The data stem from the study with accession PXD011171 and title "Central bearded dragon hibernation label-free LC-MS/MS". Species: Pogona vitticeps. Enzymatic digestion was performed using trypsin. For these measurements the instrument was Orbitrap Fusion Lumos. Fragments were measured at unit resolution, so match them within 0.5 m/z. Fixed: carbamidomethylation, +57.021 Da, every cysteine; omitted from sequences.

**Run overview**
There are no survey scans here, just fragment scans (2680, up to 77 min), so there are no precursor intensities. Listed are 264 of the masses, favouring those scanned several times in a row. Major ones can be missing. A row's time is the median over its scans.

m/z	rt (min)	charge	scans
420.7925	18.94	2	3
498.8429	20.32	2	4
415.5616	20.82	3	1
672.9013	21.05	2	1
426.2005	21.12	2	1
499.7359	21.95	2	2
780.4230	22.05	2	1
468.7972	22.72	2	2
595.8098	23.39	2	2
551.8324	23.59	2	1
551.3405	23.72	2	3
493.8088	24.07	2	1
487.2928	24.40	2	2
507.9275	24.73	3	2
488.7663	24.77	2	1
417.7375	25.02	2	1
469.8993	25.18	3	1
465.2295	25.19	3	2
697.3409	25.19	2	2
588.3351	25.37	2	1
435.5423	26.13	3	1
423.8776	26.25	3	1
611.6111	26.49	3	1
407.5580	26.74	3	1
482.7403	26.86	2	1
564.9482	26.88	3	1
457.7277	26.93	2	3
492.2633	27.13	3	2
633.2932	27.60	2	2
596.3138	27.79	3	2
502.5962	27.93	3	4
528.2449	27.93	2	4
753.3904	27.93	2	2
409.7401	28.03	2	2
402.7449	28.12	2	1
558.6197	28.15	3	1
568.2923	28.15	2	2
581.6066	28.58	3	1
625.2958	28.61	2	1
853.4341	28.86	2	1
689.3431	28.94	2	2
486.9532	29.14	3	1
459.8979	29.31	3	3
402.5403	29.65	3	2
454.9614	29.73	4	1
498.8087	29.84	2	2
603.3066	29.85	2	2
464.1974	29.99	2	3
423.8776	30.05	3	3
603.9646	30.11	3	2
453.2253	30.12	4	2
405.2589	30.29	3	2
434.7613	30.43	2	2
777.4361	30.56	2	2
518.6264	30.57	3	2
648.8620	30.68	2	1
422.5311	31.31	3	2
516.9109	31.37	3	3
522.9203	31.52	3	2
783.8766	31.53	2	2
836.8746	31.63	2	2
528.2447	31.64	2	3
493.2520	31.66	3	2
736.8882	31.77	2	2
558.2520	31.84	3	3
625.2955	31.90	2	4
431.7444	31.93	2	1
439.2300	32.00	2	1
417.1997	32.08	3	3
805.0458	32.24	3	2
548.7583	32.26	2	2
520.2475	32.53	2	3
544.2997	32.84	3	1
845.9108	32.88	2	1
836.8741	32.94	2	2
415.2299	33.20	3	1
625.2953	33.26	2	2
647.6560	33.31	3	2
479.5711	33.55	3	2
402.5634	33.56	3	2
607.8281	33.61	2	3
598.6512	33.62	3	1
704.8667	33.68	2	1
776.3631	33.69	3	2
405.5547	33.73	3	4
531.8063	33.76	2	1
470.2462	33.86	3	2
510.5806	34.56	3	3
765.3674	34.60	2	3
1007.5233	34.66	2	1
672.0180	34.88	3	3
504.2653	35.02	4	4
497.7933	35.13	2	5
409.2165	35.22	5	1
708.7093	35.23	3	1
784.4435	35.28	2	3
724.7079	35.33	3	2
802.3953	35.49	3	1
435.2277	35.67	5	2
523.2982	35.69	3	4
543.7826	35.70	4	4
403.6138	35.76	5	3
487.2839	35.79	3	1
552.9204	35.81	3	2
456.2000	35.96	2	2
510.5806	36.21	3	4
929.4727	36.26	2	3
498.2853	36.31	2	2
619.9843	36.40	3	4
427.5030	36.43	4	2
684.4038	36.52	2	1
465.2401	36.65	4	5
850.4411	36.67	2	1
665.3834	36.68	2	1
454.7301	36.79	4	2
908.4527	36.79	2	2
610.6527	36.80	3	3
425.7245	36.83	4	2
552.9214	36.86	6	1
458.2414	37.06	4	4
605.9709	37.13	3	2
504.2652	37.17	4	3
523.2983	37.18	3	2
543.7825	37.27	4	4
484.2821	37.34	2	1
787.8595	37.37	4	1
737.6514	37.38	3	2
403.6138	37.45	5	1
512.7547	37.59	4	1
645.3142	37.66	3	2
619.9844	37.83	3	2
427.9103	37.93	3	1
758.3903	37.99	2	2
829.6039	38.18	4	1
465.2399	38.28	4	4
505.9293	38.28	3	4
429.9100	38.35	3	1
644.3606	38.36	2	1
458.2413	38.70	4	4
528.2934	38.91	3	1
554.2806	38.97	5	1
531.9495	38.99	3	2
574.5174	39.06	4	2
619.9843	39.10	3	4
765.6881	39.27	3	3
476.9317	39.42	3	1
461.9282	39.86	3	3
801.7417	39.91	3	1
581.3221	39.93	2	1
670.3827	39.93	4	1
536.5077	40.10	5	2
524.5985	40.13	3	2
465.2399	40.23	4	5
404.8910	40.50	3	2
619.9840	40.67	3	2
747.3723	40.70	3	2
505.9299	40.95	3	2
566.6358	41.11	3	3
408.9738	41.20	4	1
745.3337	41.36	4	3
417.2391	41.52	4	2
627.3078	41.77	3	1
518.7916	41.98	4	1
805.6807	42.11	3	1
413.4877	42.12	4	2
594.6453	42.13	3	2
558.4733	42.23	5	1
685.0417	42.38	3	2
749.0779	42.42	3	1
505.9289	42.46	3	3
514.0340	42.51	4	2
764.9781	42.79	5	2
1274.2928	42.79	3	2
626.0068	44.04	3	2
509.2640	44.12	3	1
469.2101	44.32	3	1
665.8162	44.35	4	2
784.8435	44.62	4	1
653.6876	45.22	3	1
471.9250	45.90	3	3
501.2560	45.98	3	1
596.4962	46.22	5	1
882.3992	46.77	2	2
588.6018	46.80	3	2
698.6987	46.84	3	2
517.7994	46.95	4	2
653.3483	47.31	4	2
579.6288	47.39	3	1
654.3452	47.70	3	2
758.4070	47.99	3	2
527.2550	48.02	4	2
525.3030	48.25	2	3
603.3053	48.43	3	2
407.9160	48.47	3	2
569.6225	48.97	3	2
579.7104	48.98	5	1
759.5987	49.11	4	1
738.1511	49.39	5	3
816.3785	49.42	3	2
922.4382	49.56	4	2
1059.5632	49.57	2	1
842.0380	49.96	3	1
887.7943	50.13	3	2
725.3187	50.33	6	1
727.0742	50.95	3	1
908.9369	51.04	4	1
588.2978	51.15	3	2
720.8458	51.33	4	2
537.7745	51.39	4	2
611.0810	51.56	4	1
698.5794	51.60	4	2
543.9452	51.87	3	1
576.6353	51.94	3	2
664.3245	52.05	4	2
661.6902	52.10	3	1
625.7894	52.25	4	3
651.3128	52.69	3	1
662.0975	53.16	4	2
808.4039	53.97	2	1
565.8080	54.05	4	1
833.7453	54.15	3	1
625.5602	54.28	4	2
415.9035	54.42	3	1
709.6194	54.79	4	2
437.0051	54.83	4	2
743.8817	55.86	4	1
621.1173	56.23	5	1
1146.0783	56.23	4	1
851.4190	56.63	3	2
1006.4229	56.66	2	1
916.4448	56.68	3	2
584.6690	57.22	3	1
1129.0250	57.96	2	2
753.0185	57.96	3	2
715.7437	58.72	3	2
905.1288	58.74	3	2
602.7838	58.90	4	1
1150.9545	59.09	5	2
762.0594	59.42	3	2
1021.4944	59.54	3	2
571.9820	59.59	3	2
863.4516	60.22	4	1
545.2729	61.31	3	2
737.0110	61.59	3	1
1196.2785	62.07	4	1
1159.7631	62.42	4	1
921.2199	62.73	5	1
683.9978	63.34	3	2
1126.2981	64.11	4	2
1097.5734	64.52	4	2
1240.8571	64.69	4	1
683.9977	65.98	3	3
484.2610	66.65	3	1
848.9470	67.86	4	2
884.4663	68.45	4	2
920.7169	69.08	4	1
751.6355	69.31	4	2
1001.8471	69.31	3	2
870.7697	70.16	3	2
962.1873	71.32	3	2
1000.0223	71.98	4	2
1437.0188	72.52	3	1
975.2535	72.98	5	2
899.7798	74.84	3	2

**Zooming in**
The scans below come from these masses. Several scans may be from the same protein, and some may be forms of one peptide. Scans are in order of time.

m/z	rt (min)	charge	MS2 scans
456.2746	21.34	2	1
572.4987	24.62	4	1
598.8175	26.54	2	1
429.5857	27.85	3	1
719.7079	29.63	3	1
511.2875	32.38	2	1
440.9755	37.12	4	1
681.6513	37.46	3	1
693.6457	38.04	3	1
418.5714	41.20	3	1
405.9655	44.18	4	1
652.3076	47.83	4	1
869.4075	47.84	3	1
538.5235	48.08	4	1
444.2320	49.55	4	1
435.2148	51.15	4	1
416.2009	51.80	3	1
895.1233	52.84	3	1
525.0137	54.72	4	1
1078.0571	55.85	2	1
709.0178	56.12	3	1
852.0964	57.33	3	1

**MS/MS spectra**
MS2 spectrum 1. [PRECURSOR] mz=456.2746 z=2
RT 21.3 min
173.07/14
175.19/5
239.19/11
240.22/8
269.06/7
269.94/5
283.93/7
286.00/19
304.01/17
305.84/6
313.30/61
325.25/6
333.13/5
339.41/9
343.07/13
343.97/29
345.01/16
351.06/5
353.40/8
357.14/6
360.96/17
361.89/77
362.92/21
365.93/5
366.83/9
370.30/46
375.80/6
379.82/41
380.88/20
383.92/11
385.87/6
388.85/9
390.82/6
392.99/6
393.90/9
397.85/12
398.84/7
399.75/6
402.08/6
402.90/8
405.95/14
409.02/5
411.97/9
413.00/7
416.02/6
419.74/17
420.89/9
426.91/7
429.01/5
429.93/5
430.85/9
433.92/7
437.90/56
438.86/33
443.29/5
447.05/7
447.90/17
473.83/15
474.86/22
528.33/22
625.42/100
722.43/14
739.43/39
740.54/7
Possible sequences:
  TANPPKKR, probability 99%
Protein: Serine/threonine-protein phosphatase (PPP1CB, A0A6J0TMM5)
Explained peaks: 173.07 b2+, 175.19 y1+, 269.06 b3-H2O+, 313.30 y5++, 370.30 y6++, 405.95 y7++, 528.33 y4+, 625.42 y5+, 722.43 y6-NH3+, 739.43 y6+, 740.54 y6+ iso1

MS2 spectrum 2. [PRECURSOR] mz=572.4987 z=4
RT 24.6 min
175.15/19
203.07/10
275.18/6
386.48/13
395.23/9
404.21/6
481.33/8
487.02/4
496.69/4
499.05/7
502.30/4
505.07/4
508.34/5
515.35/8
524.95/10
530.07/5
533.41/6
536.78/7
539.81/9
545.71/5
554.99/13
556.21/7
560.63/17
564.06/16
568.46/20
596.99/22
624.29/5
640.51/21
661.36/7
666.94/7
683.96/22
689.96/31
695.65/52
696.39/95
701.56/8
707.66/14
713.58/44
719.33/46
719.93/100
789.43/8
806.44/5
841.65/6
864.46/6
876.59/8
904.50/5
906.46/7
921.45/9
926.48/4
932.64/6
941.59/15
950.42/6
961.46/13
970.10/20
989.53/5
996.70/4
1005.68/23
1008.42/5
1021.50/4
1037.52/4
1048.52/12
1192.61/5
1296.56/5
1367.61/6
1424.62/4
Possible sequences: unknown

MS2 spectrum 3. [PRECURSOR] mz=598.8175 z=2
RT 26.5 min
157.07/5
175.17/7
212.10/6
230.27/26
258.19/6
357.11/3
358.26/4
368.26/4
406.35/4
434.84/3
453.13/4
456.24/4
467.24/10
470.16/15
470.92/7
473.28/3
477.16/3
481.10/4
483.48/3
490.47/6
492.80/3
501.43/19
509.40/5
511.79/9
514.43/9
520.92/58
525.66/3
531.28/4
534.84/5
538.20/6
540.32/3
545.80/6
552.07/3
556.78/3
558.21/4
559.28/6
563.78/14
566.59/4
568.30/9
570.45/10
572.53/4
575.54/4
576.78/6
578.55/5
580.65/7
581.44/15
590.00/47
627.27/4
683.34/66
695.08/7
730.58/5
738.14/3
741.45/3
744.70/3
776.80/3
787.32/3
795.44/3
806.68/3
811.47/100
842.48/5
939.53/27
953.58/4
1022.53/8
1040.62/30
Possible sequences:
  GVTKKSEYER, probability 99%
Protein: Myosin-binding protein C, fast-type isoform X1 (MYBPC2, A0A6J0UT60)
Explained peaks: 175.17 y1+, 230.27 a3+, 258.19 b3+, 358.26 a4+, 368.26 b4-H2O+, 467.24 y3+, 470.16 y7++, 511.79 b9++ or y8-H2O++, 514.43 b5+, 520.92 y8++, 570.45 y9++, 590.00 precursor-H2O++, 683.34 y5+, 730.58 b7+, 811.47 y6+, 939.53 y7+, 1022.53 b9+, 1040.62 y8+

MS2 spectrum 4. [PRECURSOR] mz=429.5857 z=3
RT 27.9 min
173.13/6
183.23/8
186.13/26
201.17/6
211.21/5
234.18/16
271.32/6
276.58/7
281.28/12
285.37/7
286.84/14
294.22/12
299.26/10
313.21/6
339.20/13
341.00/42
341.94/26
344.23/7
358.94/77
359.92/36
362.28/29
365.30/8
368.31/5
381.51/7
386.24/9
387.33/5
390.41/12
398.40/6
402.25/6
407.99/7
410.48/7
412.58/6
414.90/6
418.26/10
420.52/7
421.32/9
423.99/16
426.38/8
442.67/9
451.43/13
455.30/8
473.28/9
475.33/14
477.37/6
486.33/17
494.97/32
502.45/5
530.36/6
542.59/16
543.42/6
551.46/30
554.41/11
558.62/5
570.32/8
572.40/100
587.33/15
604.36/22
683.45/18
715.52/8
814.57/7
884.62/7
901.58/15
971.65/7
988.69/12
Possible sequences:
  GKLSSNQPIKSK, probability 99%
Protein: Musculoskeletal embryonic nuclear protein 1 (LOC110080623, A0A6J0U215)
Explained peaks: 186.13 b2+, 234.18 y2+, 271.32 a3+, 281.28 b3-H2O+, 286.84 y5++, 294.22 b6++, 299.26 b3+, 344.23 y3-H2O+, 362.28 y3+, 386.24 b4+, 407.99 y7++, 423.99 precursor-H2O+++, 451.43 y8++, 455.30 b5-H2O+, 473.28 b5+, 475.33 y4+, 494.97 y9++, 542.59 y10-H2O++, 551.46 y10++, 554.41 y5-H2O+, 572.40 y5+, 587.33 b6+, 683.45 y6-NH3+, 715.52 b7+, 814.57 y7+, 901.58 y8+, 988.69 y9+

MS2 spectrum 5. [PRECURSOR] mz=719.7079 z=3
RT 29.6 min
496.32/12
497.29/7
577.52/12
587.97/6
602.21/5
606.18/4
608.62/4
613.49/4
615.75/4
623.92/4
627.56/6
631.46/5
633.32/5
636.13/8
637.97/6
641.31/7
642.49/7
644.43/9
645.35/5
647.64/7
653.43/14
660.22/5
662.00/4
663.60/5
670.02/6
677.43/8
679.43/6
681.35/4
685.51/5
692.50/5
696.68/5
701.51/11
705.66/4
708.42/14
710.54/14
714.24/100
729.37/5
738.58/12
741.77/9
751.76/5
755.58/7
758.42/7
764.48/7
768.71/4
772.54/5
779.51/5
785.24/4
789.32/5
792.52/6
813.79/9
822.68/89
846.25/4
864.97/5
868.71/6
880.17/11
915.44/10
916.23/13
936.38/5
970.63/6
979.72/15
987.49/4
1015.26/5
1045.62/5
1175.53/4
Possible sequences:
  QAKADPQHKPHRQMLSER, probability 90%
Protein: Atypical kinase COQ8A, mitochondrial (COQ8A, A0A6J0UWB3)
Explained peaks: 496.32 b5-H2O+, 577.52 y9++, 653.43 y16+++, 677.43 y17+++, 822.68 y13++, 880.17 y14++, 915.44 y15++, 979.72 y16++

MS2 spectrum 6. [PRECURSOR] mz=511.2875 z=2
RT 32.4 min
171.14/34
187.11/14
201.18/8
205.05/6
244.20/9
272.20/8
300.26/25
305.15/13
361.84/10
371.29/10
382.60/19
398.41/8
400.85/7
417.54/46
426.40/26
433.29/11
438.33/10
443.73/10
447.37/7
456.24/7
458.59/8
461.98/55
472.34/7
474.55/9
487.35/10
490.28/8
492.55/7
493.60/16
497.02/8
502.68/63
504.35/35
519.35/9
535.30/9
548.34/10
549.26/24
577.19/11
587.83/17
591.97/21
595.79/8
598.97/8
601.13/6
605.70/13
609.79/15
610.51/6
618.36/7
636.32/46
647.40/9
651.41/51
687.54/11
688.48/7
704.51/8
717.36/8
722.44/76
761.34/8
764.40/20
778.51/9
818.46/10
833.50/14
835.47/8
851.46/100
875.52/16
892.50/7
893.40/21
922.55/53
Possible sequences:
  VAEAFAKTGK, probability 99%
Protein: Glycerol-3-phosphate dehydrogenase [NAD(+)] (GPD1, A0A6J0SY60)
Explained peaks: 171.14 b2+, 187.11 y2-NH3+, 272.20 a3+, 300.26 b3+, 305.15 y3+, 361.84 y7++, 371.29 b4+, 426.40 y8++, 433.29 y4+, 461.98 y9++, 487.35 y5-NH3+, 490.28 a5+, 502.68 precursor-H2O++, 504.35 y5+, 651.41 y6+, 704.51 y7-H2O+, 717.36 b7+, 722.44 y7+, 818.46 b8+, 833.50 y8-H2O+, 851.46 y8+, 875.52 b9+, 922.55 y9+

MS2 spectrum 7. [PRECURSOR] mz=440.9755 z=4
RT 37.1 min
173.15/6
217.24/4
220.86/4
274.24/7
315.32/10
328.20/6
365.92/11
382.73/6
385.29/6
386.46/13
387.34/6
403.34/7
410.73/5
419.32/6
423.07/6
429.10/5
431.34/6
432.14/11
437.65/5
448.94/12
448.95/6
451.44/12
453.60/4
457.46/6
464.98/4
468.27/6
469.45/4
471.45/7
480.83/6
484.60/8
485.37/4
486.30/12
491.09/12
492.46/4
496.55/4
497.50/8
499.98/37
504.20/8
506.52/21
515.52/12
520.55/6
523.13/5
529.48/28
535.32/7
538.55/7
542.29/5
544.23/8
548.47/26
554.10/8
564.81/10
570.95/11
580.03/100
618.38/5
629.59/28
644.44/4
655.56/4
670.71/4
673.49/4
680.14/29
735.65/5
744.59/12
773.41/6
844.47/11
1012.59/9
Possible sequences:
  TGDETVFDRPKEAPAK, probability 99%
Protein: Musculoskeletal embryonic nuclear protein 1 (LOC110080623, A0A6J0U215)
Explained peaks: 274.24 b3+, 315.32 y3+, 385.29 b4-H2O+, 386.46 y4+, 403.34 b4+, 448.94 y8++, 486.30 b5-H2O+, 504.20 b5+, 506.52 y9++, 515.52 y5+, 570.95 y10-H2O++, 580.03 y10++, 629.59 y11++, 744.59 y13++

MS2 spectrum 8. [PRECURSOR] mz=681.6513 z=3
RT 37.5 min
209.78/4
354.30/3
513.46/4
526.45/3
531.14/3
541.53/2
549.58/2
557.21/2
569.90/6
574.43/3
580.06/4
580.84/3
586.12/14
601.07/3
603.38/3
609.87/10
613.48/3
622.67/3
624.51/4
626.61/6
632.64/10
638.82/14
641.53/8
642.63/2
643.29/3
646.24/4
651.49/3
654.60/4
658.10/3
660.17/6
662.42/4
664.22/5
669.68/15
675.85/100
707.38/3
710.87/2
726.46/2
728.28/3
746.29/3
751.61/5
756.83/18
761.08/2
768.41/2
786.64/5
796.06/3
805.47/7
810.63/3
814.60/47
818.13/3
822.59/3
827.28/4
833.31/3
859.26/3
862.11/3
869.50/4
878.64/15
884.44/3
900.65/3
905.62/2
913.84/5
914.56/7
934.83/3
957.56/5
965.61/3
Possible sequences:
  ESAKDFNISSQESSDSRR, probability 99%
Protein: Cytochrome b-c1 complex subunit Rieske, mitochondrial (UQCRFS1, A0A6J0V2W8)
Explained peaks: 531.14 b5+, 569.90 y10++, 586.12 y15+++, 609.87 y16+++, 632.64 y17-H2O+++, 638.82 y17+++, 675.85 precursor-H2O+++, 707.38 y6+, 756.83 y13++, 814.60 y14++, 878.64 y15++, 957.56 y17++

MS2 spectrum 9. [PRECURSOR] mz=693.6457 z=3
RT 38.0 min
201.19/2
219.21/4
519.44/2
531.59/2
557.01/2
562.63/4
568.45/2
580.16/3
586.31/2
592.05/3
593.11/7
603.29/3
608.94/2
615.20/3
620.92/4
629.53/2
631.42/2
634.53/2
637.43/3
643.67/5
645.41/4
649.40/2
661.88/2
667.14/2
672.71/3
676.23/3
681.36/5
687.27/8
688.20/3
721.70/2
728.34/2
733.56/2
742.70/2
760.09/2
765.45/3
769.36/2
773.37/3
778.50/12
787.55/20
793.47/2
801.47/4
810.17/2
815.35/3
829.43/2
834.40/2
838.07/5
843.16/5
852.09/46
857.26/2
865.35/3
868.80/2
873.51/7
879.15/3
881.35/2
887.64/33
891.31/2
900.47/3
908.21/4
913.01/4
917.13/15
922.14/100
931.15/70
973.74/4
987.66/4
Possible sequences:
  NVRECCSRPETPSEASLS, probability 85%
Protein: exo-alpha-sialidase (LOC110078166, A0ABM5FVW9)
Explained peaks: 219.21 y2+, 773.37 y8-H2O+, 778.50 b13-H2O++, 787.55 b13++, 852.09 b14++, 887.64 b15++, 922.14 b16-H2O++, 931.15 b16++

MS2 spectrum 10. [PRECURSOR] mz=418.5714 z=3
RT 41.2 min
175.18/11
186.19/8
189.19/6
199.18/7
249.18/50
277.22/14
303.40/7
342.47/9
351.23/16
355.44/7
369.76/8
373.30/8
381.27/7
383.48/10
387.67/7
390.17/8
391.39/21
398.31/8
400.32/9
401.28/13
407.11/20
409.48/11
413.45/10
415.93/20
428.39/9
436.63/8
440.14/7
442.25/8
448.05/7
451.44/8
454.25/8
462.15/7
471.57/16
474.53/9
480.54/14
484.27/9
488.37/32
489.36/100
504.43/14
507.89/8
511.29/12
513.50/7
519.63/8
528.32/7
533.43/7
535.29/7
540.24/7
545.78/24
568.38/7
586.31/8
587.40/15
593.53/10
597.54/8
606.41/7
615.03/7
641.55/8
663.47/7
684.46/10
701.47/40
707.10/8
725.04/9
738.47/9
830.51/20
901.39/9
Possible sequences:
  YIFENVGKKR, probability 99%
Protein: Myosin-binding protein C, fast-type isoform X1 (MYBPC2, A0A6J0UT60)
Explained peaks: 175.18 y1+, 249.18 a2+, 277.22 b2+, 351.23 y6++, 415.93 y7++, 488.37 y4+, 489.36 y8++, 535.29 b4-H2O+, 540.24 b9++, 545.78 y9++, 587.40 y5+, 684.46 y6-NH3+, 701.47 y6+, 830.51 y7+

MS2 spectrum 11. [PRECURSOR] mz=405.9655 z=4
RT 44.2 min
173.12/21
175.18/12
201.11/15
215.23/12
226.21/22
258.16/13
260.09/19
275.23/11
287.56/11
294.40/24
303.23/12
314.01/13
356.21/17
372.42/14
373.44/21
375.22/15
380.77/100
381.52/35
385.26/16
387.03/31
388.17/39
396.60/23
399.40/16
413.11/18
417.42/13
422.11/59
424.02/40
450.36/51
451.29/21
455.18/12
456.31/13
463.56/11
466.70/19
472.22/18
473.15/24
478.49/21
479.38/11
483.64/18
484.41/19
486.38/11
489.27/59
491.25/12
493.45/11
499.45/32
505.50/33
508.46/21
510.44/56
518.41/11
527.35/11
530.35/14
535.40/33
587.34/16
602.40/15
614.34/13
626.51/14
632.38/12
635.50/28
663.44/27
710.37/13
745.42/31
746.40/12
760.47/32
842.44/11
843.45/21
Possible sequences:
  NKMDISGDPKFLQK, probability 99%
Protein: Myosin-binding protein C, fast-type isoform X1 (MYBPC2, A0A6J0UT60)
Explained peaks: 258.16 y2-NH3+, 275.23 y2+, 356.21 b3-H2O+, 380.77 y6++, 388.17 y3+, 466.70 y8++, 472.22 b4-NH3+, 489.27 b4+, 510.44 y9++, 535.40 y4+, 602.40 b5+, 663.44 y5+, 760.47 y6+

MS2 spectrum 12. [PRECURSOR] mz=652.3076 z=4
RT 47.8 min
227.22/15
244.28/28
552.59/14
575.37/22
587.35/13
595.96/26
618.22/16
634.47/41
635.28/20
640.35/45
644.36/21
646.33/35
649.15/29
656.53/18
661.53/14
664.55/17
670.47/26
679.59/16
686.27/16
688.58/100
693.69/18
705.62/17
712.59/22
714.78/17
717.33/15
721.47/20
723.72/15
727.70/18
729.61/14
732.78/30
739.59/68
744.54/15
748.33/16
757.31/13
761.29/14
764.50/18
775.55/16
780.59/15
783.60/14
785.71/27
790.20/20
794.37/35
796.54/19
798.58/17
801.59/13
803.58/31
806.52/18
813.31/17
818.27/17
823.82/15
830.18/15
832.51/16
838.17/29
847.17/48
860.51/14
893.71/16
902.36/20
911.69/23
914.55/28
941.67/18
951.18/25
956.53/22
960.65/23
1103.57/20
Possible sequences:
  TKSEELPESQTSGEFYEKYEPK, probability 99%
Protein: phosphorylase kinase (PHKG1, A0ABM5EMS7)
Explained peaks: 227.22 y2-NH3+, 244.28 y2+, 552.59 y8++, 575.37 b5+, 640.35 y16+++, 664.55 y5+, 670.47 b6-H2O+, 739.59 y12++, 803.58 y13++, 847.17 y14++, 911.69 y15++, 914.55 b8+, 956.53 y7+, 1103.57 y8+

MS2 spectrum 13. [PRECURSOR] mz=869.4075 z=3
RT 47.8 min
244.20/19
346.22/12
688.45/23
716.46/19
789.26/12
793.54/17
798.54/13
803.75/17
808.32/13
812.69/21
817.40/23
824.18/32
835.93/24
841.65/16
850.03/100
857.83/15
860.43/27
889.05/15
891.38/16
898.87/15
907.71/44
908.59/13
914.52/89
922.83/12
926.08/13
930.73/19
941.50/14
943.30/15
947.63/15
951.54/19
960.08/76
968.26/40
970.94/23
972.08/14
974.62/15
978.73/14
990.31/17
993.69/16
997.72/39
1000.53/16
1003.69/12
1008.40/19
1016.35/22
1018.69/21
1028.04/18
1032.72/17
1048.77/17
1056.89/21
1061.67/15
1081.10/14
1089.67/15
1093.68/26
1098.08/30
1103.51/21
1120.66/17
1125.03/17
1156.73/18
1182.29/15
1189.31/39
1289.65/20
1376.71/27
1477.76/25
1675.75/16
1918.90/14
Same neutral mass as scan 12, in a different charge state and at about the same time. The peaks in common include scan 12's b8+, y2+, y8+ and y13++.
Possible sequences:
  TKSEELPESQTSGEFYEKYEPK, probability 99%
Protein: phosphorylase kinase (PHKG1, A0ABM5EMS7)
Explained peaks: 244.20 y2+, 688.45 b6+, 793.54 y6+, 803.75 y13++, 835.93 y21+++, 907.71 b16++, 914.52 b8+, 960.08 y16++, 1016.35 y17++, 1081.10 y18++, 1103.51 y8+, 1182.29 b20++, 1189.31 y20++, 1289.65 y10+, 1376.71 y11+, 1477.76 y12+, 1918.90 y16+

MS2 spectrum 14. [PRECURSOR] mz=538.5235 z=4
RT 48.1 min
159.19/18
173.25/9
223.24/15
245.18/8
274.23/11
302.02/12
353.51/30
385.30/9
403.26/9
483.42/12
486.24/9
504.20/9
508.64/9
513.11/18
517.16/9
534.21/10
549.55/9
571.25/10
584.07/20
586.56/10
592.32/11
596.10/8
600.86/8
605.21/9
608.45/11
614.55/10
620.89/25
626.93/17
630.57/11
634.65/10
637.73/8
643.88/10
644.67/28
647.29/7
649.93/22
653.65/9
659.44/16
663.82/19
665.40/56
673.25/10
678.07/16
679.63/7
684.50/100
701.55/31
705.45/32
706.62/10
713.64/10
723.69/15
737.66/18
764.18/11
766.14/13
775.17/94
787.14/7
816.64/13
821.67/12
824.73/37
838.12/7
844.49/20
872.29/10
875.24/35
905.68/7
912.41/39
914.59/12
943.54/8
Relative to scan 7, this peptide measures about 390.19 Da heavier. Recurring here: scan 7's b3+, b4+ and b5+. Shifted by that mass, divided by the ion's charge: scan 7's y3+ to 705.45 (y7+ here), y5+ to 905.68 (y9+ here), y9++ to 701.55 (y13++ here), y10++ to 775.17 (y14++ here), y11++ to 824.73 (y15++ here).
Possible sequences:
  TGDETVFDRPKEAPAKSVFG, probability 99%
Protein: Musculoskeletal embryonic nuclear protein 1 (LOC110080623, A0A6J0U215)
Explained peaks: 159.19 b2+, 223.24 y2+, 274.23 b3+, 353.51 y7++, 385.30 b4-H2O+, 403.26 b4+, 486.24 b5-H2O+, 504.20 b5+, 534.21 precursor-H2O++++, 608.45 y6+, 643.88 y12++ or b18+++, 665.40 y18+++, 679.63 b12-H2O++, 684.50 y19+++, 701.55 y13++, 705.45 y7+, 706.62 y7+ iso1, 775.17 y14++, 824.73 y15++, 872.29 b16++, 875.24 y16++, 905.68 y9+

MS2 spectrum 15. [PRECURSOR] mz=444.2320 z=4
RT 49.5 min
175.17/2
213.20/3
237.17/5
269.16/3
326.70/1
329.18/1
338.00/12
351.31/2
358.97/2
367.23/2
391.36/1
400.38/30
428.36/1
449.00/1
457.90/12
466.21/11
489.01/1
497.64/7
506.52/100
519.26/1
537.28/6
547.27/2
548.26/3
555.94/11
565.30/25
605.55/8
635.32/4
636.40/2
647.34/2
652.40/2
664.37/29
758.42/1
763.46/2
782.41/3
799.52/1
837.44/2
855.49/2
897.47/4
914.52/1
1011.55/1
Possible sequences:
  VHNDVVVPDFSAYRR, probability 99%
Protein: Cytochrome b-c1 complex subunit Rieske, mitochondrial (UQCRFS1, A0A6J0V2W8)
Explained peaks: 175.17 y1+, 237.17 b2+, 338.00 y8+++, 400.38 y6++, 457.90 y7++, 466.21 b4+, 506.52 y8++, 537.28 a5+, 555.94 y9++, 565.30 b5+ or y4+, 635.32 y5-NH3+, 636.40 y5-NH3+ iso1, 664.37 b6+, 763.46 b7+, 782.41 y6-NH3+, 897.47 y7-NH3+, 914.52 y7+, 1011.55 y8+

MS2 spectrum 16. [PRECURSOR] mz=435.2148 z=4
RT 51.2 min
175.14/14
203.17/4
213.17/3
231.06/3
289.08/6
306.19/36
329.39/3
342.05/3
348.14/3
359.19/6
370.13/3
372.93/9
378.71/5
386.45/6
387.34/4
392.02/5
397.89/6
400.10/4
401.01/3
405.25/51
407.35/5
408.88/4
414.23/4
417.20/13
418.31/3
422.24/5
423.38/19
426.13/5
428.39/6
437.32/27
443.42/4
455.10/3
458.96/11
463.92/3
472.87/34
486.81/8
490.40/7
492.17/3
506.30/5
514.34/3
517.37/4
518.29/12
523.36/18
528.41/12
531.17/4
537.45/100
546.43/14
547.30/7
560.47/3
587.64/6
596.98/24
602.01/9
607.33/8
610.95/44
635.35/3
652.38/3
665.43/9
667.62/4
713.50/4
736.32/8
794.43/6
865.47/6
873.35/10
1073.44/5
Possible sequences:
  TSFRDEHAEFLVMR, probability 99%
Protein: exo-alpha-sialidase (LOC110078166, A0ABM5FVW9)
Explained peaks: 175.14 y1+, 203.17 y3++, 306.19 y2+, 405.25 y3+, 437.32 b7++, 472.87 b8++, 518.29 y4+, 528.41 b9-H2O++, 537.45 b9++, 546.43 y13+++, 602.01 b10-H2O++, 607.33 b5+, 610.95 b10++, 665.43 y5+, 736.32 b6+, 794.43 y6+, 865.47 y7+, 873.35 b7+, 1073.44 b9+

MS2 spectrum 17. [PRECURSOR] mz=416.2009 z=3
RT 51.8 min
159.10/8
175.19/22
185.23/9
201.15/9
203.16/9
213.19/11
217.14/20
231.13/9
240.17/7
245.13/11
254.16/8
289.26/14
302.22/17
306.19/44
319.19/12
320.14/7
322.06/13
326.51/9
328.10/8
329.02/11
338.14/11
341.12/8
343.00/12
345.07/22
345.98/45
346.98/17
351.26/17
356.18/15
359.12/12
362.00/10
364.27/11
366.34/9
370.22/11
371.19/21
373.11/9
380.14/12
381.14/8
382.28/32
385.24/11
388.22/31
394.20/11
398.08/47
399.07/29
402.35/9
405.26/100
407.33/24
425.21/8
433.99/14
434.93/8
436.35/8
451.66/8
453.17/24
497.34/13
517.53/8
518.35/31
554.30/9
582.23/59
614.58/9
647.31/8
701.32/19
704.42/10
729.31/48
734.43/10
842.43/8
Compared with scan 16, this peptide measures about 491.25 Da lighter. Recurring here: scan 16's y1+, y2+, y3+, y3++ and y4+. Shifted by that mass: that scan's b6+ to 245.13 (b2+ here), b7+ to 382.28 (b3+ here), b9+ to 582.23 (b5+ here).
Possible sequences:
  DEHAEFLVMR, probability 99%
Protein: exo-alpha-sialidase (LOC110078166, A0ABM5FVW9)
Explained peaks: 175.19 y1+, 203.16 y3++, 217.14 a2+, 245.13 b2+, 306.19 y2+, 382.28 b3+, 388.22 y3-NH3+, 398.08 y6++, 405.26 y3+, 453.17 b4+, 518.35 y4+, 582.23 b5+, 729.31 b6+, 842.43 b7+

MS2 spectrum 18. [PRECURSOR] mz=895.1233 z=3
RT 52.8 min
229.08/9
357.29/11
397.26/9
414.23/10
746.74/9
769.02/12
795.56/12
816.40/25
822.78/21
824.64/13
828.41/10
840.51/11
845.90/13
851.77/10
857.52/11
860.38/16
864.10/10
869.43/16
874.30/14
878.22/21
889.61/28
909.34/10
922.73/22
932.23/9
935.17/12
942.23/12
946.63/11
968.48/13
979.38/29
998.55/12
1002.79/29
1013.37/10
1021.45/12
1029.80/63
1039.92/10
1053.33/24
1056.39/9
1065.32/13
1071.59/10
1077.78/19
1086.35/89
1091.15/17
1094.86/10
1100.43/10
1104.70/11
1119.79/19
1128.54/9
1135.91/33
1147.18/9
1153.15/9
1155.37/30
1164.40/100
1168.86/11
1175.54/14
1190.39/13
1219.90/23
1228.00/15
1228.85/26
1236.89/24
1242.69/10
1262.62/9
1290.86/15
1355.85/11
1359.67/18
Possible sequences:
  NNQGVLTLSIRKPSPFDSATYSCK, probability 99%
Protein: Myosin-binding protein C, fast-type isoform X1 (MYBPC2, A0A6J0UT60)
Explained peaks: 229.08 b2+, 357.29 b3+, 397.26 b4-NH3+, 414.23 b4+, 816.40 y7+, 822.78 y14++, 840.51 b8+, 922.73 y16++, 979.38 y17++, 1029.80 y18++, 1086.35 y19++, 1135.91 y20++, 1164.40 y21++, 1175.54 y10+, 1262.62 y11+, 1359.67 y12+

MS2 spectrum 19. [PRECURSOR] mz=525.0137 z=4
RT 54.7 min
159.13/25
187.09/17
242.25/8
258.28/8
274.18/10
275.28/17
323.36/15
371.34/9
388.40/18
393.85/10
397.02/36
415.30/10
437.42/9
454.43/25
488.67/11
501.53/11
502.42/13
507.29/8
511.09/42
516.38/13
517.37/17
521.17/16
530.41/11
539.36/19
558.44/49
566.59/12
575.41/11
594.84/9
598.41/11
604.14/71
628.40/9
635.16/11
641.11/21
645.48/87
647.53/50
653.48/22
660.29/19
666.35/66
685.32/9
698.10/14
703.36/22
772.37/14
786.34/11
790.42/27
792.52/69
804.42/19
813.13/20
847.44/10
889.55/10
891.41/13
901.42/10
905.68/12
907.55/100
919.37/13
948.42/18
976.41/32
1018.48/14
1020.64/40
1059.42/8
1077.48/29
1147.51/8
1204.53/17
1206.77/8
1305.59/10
Possible sequences:
  TGEGKDDTSGELDFSGLLKK, probability 99%
Protein: Myosin-binding protein C, fast-type isoform X1 (MYBPC2, A0A6J0UT60)
Explained peaks: 159.13 b2+, 275.28 y2+, 323.36 y6++, 371.34 y3-NH3+, 388.40 y3+, 397.02 y7++, 454.43 y8++, 501.53 y4+, 511.09 y9++, 530.41 b11-H2O++, 539.36 b11++, 558.44 y5+, 575.41 y10++, 604.14 y11++ or y17+++, 628.40 y6-NH3+, 645.48 y6+, 647.53 y12++, 653.48 b13++, 666.35 y19+++, 685.32 b7-H2O+, 698.10 y13++, 703.36 b7+, 786.34 b8-H2O+, 792.52 y7+, 804.42 b8+, 813.13 y15++, 889.55 y8-H2O+, 891.41 b9+, 905.68 y17++, 907.55 y8+, 948.42 b10+, 976.41 b19++, 1020.64 y9+, 1059.42 b11-H2O+, 1077.48 b11+, 1206.77 y11+, 1305.59 b13+

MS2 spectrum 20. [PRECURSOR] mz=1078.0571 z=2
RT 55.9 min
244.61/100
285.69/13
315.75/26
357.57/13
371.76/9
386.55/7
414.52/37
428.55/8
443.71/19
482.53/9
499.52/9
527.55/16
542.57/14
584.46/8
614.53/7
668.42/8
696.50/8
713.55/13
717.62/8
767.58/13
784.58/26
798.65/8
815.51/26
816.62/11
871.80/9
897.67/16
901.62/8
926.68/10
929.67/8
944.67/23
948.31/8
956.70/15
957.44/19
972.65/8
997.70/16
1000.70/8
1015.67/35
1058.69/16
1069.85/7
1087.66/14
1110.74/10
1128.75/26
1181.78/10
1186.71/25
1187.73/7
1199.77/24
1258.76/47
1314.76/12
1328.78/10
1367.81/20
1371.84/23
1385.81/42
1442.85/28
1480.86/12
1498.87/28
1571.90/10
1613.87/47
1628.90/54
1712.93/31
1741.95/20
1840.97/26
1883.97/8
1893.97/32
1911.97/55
Possible sequences:
  AVNELGEAIAECKLDVKAPQ, probability 99%
Protein: Myosin-binding protein C, fast-type isoform X1 (MYBPC2, A0A6J0UT60)
Explained peaks: 527.55 b5+, 542.57 y5+, 584.46 b6+, 696.50 b7-NH3+, 713.55 b7+, 767.58 b8-NH3+, 784.58 b8+, 871.80 y16++, 897.67 b9+, 956.70 b18++, 1058.69 y9+, 1258.76 y11+, 1367.81 b13-H2O+, 1371.84 y12+, 1385.81 b13+, 1442.85 y13+, 1480.86 b14-H2O+, 1498.87 b14+, 1571.90 y14+, 1613.87 b15+, 1628.90 y15+, 1712.93 b16+, 1741.95 y16+, 1840.97 b17+, 1883.97 a18+, 1911.97 b18+

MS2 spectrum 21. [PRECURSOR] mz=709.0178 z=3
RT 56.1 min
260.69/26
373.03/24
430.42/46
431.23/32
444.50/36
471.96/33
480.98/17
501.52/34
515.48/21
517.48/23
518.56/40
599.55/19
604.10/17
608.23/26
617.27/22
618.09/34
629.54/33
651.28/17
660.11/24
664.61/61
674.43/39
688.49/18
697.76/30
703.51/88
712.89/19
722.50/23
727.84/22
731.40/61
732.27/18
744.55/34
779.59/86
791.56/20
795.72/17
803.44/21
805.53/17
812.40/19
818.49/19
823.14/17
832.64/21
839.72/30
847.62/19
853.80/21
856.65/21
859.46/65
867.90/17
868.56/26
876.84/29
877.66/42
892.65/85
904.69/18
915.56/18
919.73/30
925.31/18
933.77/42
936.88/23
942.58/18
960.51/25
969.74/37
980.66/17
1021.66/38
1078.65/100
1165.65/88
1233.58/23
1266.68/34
Possible sequences:
  RTGEGKDDTSGELDFSGLLK, probability 99%
Protein: Myosin-binding protein C, fast-type isoform X1 (MYBPC2, A0A6J0UT60)
Explained peaks: 373.03 b7++, 430.42 y4+, 444.50 b4+, 480.98 b9++, 501.52 b5+, 515.48 b10-H2O++, 517.48 y5+, 629.54 b6+, 664.61 y6+, 703.51 precursor-H2O+++, 722.50 b14-H2O++, 731.40 b14++, 744.55 b7+, 779.59 y7+, 839.72 b16-H2O++, 859.46 b8+, 892.65 y8+, 933.77 b18++, 942.58 b9-H2O+, 960.51 b9+, 1021.66 y9+, 1078.65 y10+, 1165.65 y11+, 1233.58 b12+, 1266.68 y12+

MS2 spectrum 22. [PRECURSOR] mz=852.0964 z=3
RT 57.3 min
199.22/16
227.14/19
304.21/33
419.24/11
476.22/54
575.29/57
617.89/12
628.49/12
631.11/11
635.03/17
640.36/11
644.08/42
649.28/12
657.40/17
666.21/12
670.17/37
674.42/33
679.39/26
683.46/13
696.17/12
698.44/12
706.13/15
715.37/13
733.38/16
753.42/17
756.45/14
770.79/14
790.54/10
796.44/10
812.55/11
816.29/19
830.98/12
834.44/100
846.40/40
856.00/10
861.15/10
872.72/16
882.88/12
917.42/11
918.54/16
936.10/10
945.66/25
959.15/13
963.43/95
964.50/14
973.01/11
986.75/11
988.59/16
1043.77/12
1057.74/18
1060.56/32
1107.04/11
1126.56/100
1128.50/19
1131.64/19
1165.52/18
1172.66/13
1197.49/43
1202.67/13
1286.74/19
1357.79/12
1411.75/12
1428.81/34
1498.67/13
Possible sequences:
  ILTITKTTLADDAAYECVVGDER, probability 99%
Protein: Myosin-binding protein C, fast-type isoform X1 (MYBPC2, A0A6J0UT60)
Explained peaks: 199.22 a2+, 227.14 b2+, 304.21 y2+, 419.24 y3+, 476.22 y4+, 575.29 y5+, 635.03 y11++ or b12-H2O++, 644.08 b12++, 674.42 y6+, 679.39 b13++, 683.46 y12-H2O++, 706.13 b14-H2O++, 715.37 b14++, 753.42 b7-H2O+, 796.44 b15++, 816.29 y7-H2O+, 834.44 y7+, 846.40 precursor-H2O+++, 861.15 b16++, 963.43 y8+, 964.50 y8+ iso1, 1057.74 y19++, 1126.56 y9+, 1197.49 y10+, 1286.74 b12+, 1357.79 b13+, 1411.75 b14-NH3+, 1428.81 b14+, 1498.67 y13+

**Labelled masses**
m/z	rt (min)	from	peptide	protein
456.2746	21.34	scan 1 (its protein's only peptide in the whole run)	TANPPKKR	PPP1CB (rests on one peptide)
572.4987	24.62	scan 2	no label	-
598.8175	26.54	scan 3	GVTKKSEYER	MYBPC2
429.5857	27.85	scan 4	GKLSSNQPIKSK	Musculoskeletal embryonic nuclear protein 1 (A0A6J0U215)
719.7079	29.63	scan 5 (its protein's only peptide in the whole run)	QAKADPQHKPHRQMLSER	COQ8A (rests on one peptide)
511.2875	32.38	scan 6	VAEAFAKTGK	GPD1
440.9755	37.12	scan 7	TGDETVFDRPKEAPAK	Musculoskeletal embryonic nuclear protein 1 (A0A6J0U215)
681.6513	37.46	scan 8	ESAKDFNISSQESSDSRR	UQCRFS1
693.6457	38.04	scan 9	NVRECCSRPETPSEASLS	exo-alpha-sialidase (A0ABM5FVW9)
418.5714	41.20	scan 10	YIFENVGKKR	MYBPC2
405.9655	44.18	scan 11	NKMDISGDPKFLQK	MYBPC2
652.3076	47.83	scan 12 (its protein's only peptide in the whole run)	TKSEELPESQTSGEFYEKYEPK	PHKG1 (rests on one peptide)
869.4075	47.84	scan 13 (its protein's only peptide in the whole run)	TKSEELPESQTSGEFYEKYEPK	PHKG1 (rests on one peptide)
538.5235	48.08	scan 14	TGDETVFDRPKEAPAKSVFG	Musculoskeletal embryonic nuclear protein 1 (A0A6J0U215)
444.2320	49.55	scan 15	VHNDVVVPDFSAYRR	UQCRFS1
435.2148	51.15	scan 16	TSFRDEHAEFLVMR	exo-alpha-sialidase (A0ABM5FVW9)
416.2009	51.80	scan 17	DEHAEFLVMR	exo-alpha-sialidase (A0ABM5FVW9)
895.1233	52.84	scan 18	NNQGVLTLSIRKPSPFDSATYSCK	MYBPC2
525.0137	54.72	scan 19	TGEGKDDTSGELDFSGLLKK	MYBPC2
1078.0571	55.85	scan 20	AVNELGEAIAECKLDVKAPQ	MYBPC2
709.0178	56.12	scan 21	RTGEGKDDTSGELDFSGLLK	MYBPC2
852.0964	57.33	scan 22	ILTITKTTLADDAAYECVVGDER	MYBPC2

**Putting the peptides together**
- Scans 3, 10, 11, 18, 19, 20, 21 and 22: 8 peptides of Myosin-binding protein C, fast-type isoform X1 (MYBPC2, A0A6J0UT60). These scans cover residues 169-189, 222-231, 305-337 and 1086-1143 of its 1143 residues.
- Scans 4, 7 and 14: 3 peptides of Musculoskeletal embryonic nuclear protein 1 (LOC110080623, A0A6J0U215). These scans cover residues 24-35 and 59-78 of its 78 residues.
- Scans 8 and 15: 2 peptides of Cytochrome b-c1 complex subunit Rieske, mitochondrial (UQCRFS1, A0A6J0V2W8). These scans cover residues 71-103 of its 266 residues.
- Scans 9, 16 and 17: 3 peptides of exo-alpha-sialidase (LOC110078166, A0ABM5FVW9). These scans cover residues 64-77 and 410-427 of its 427 residues.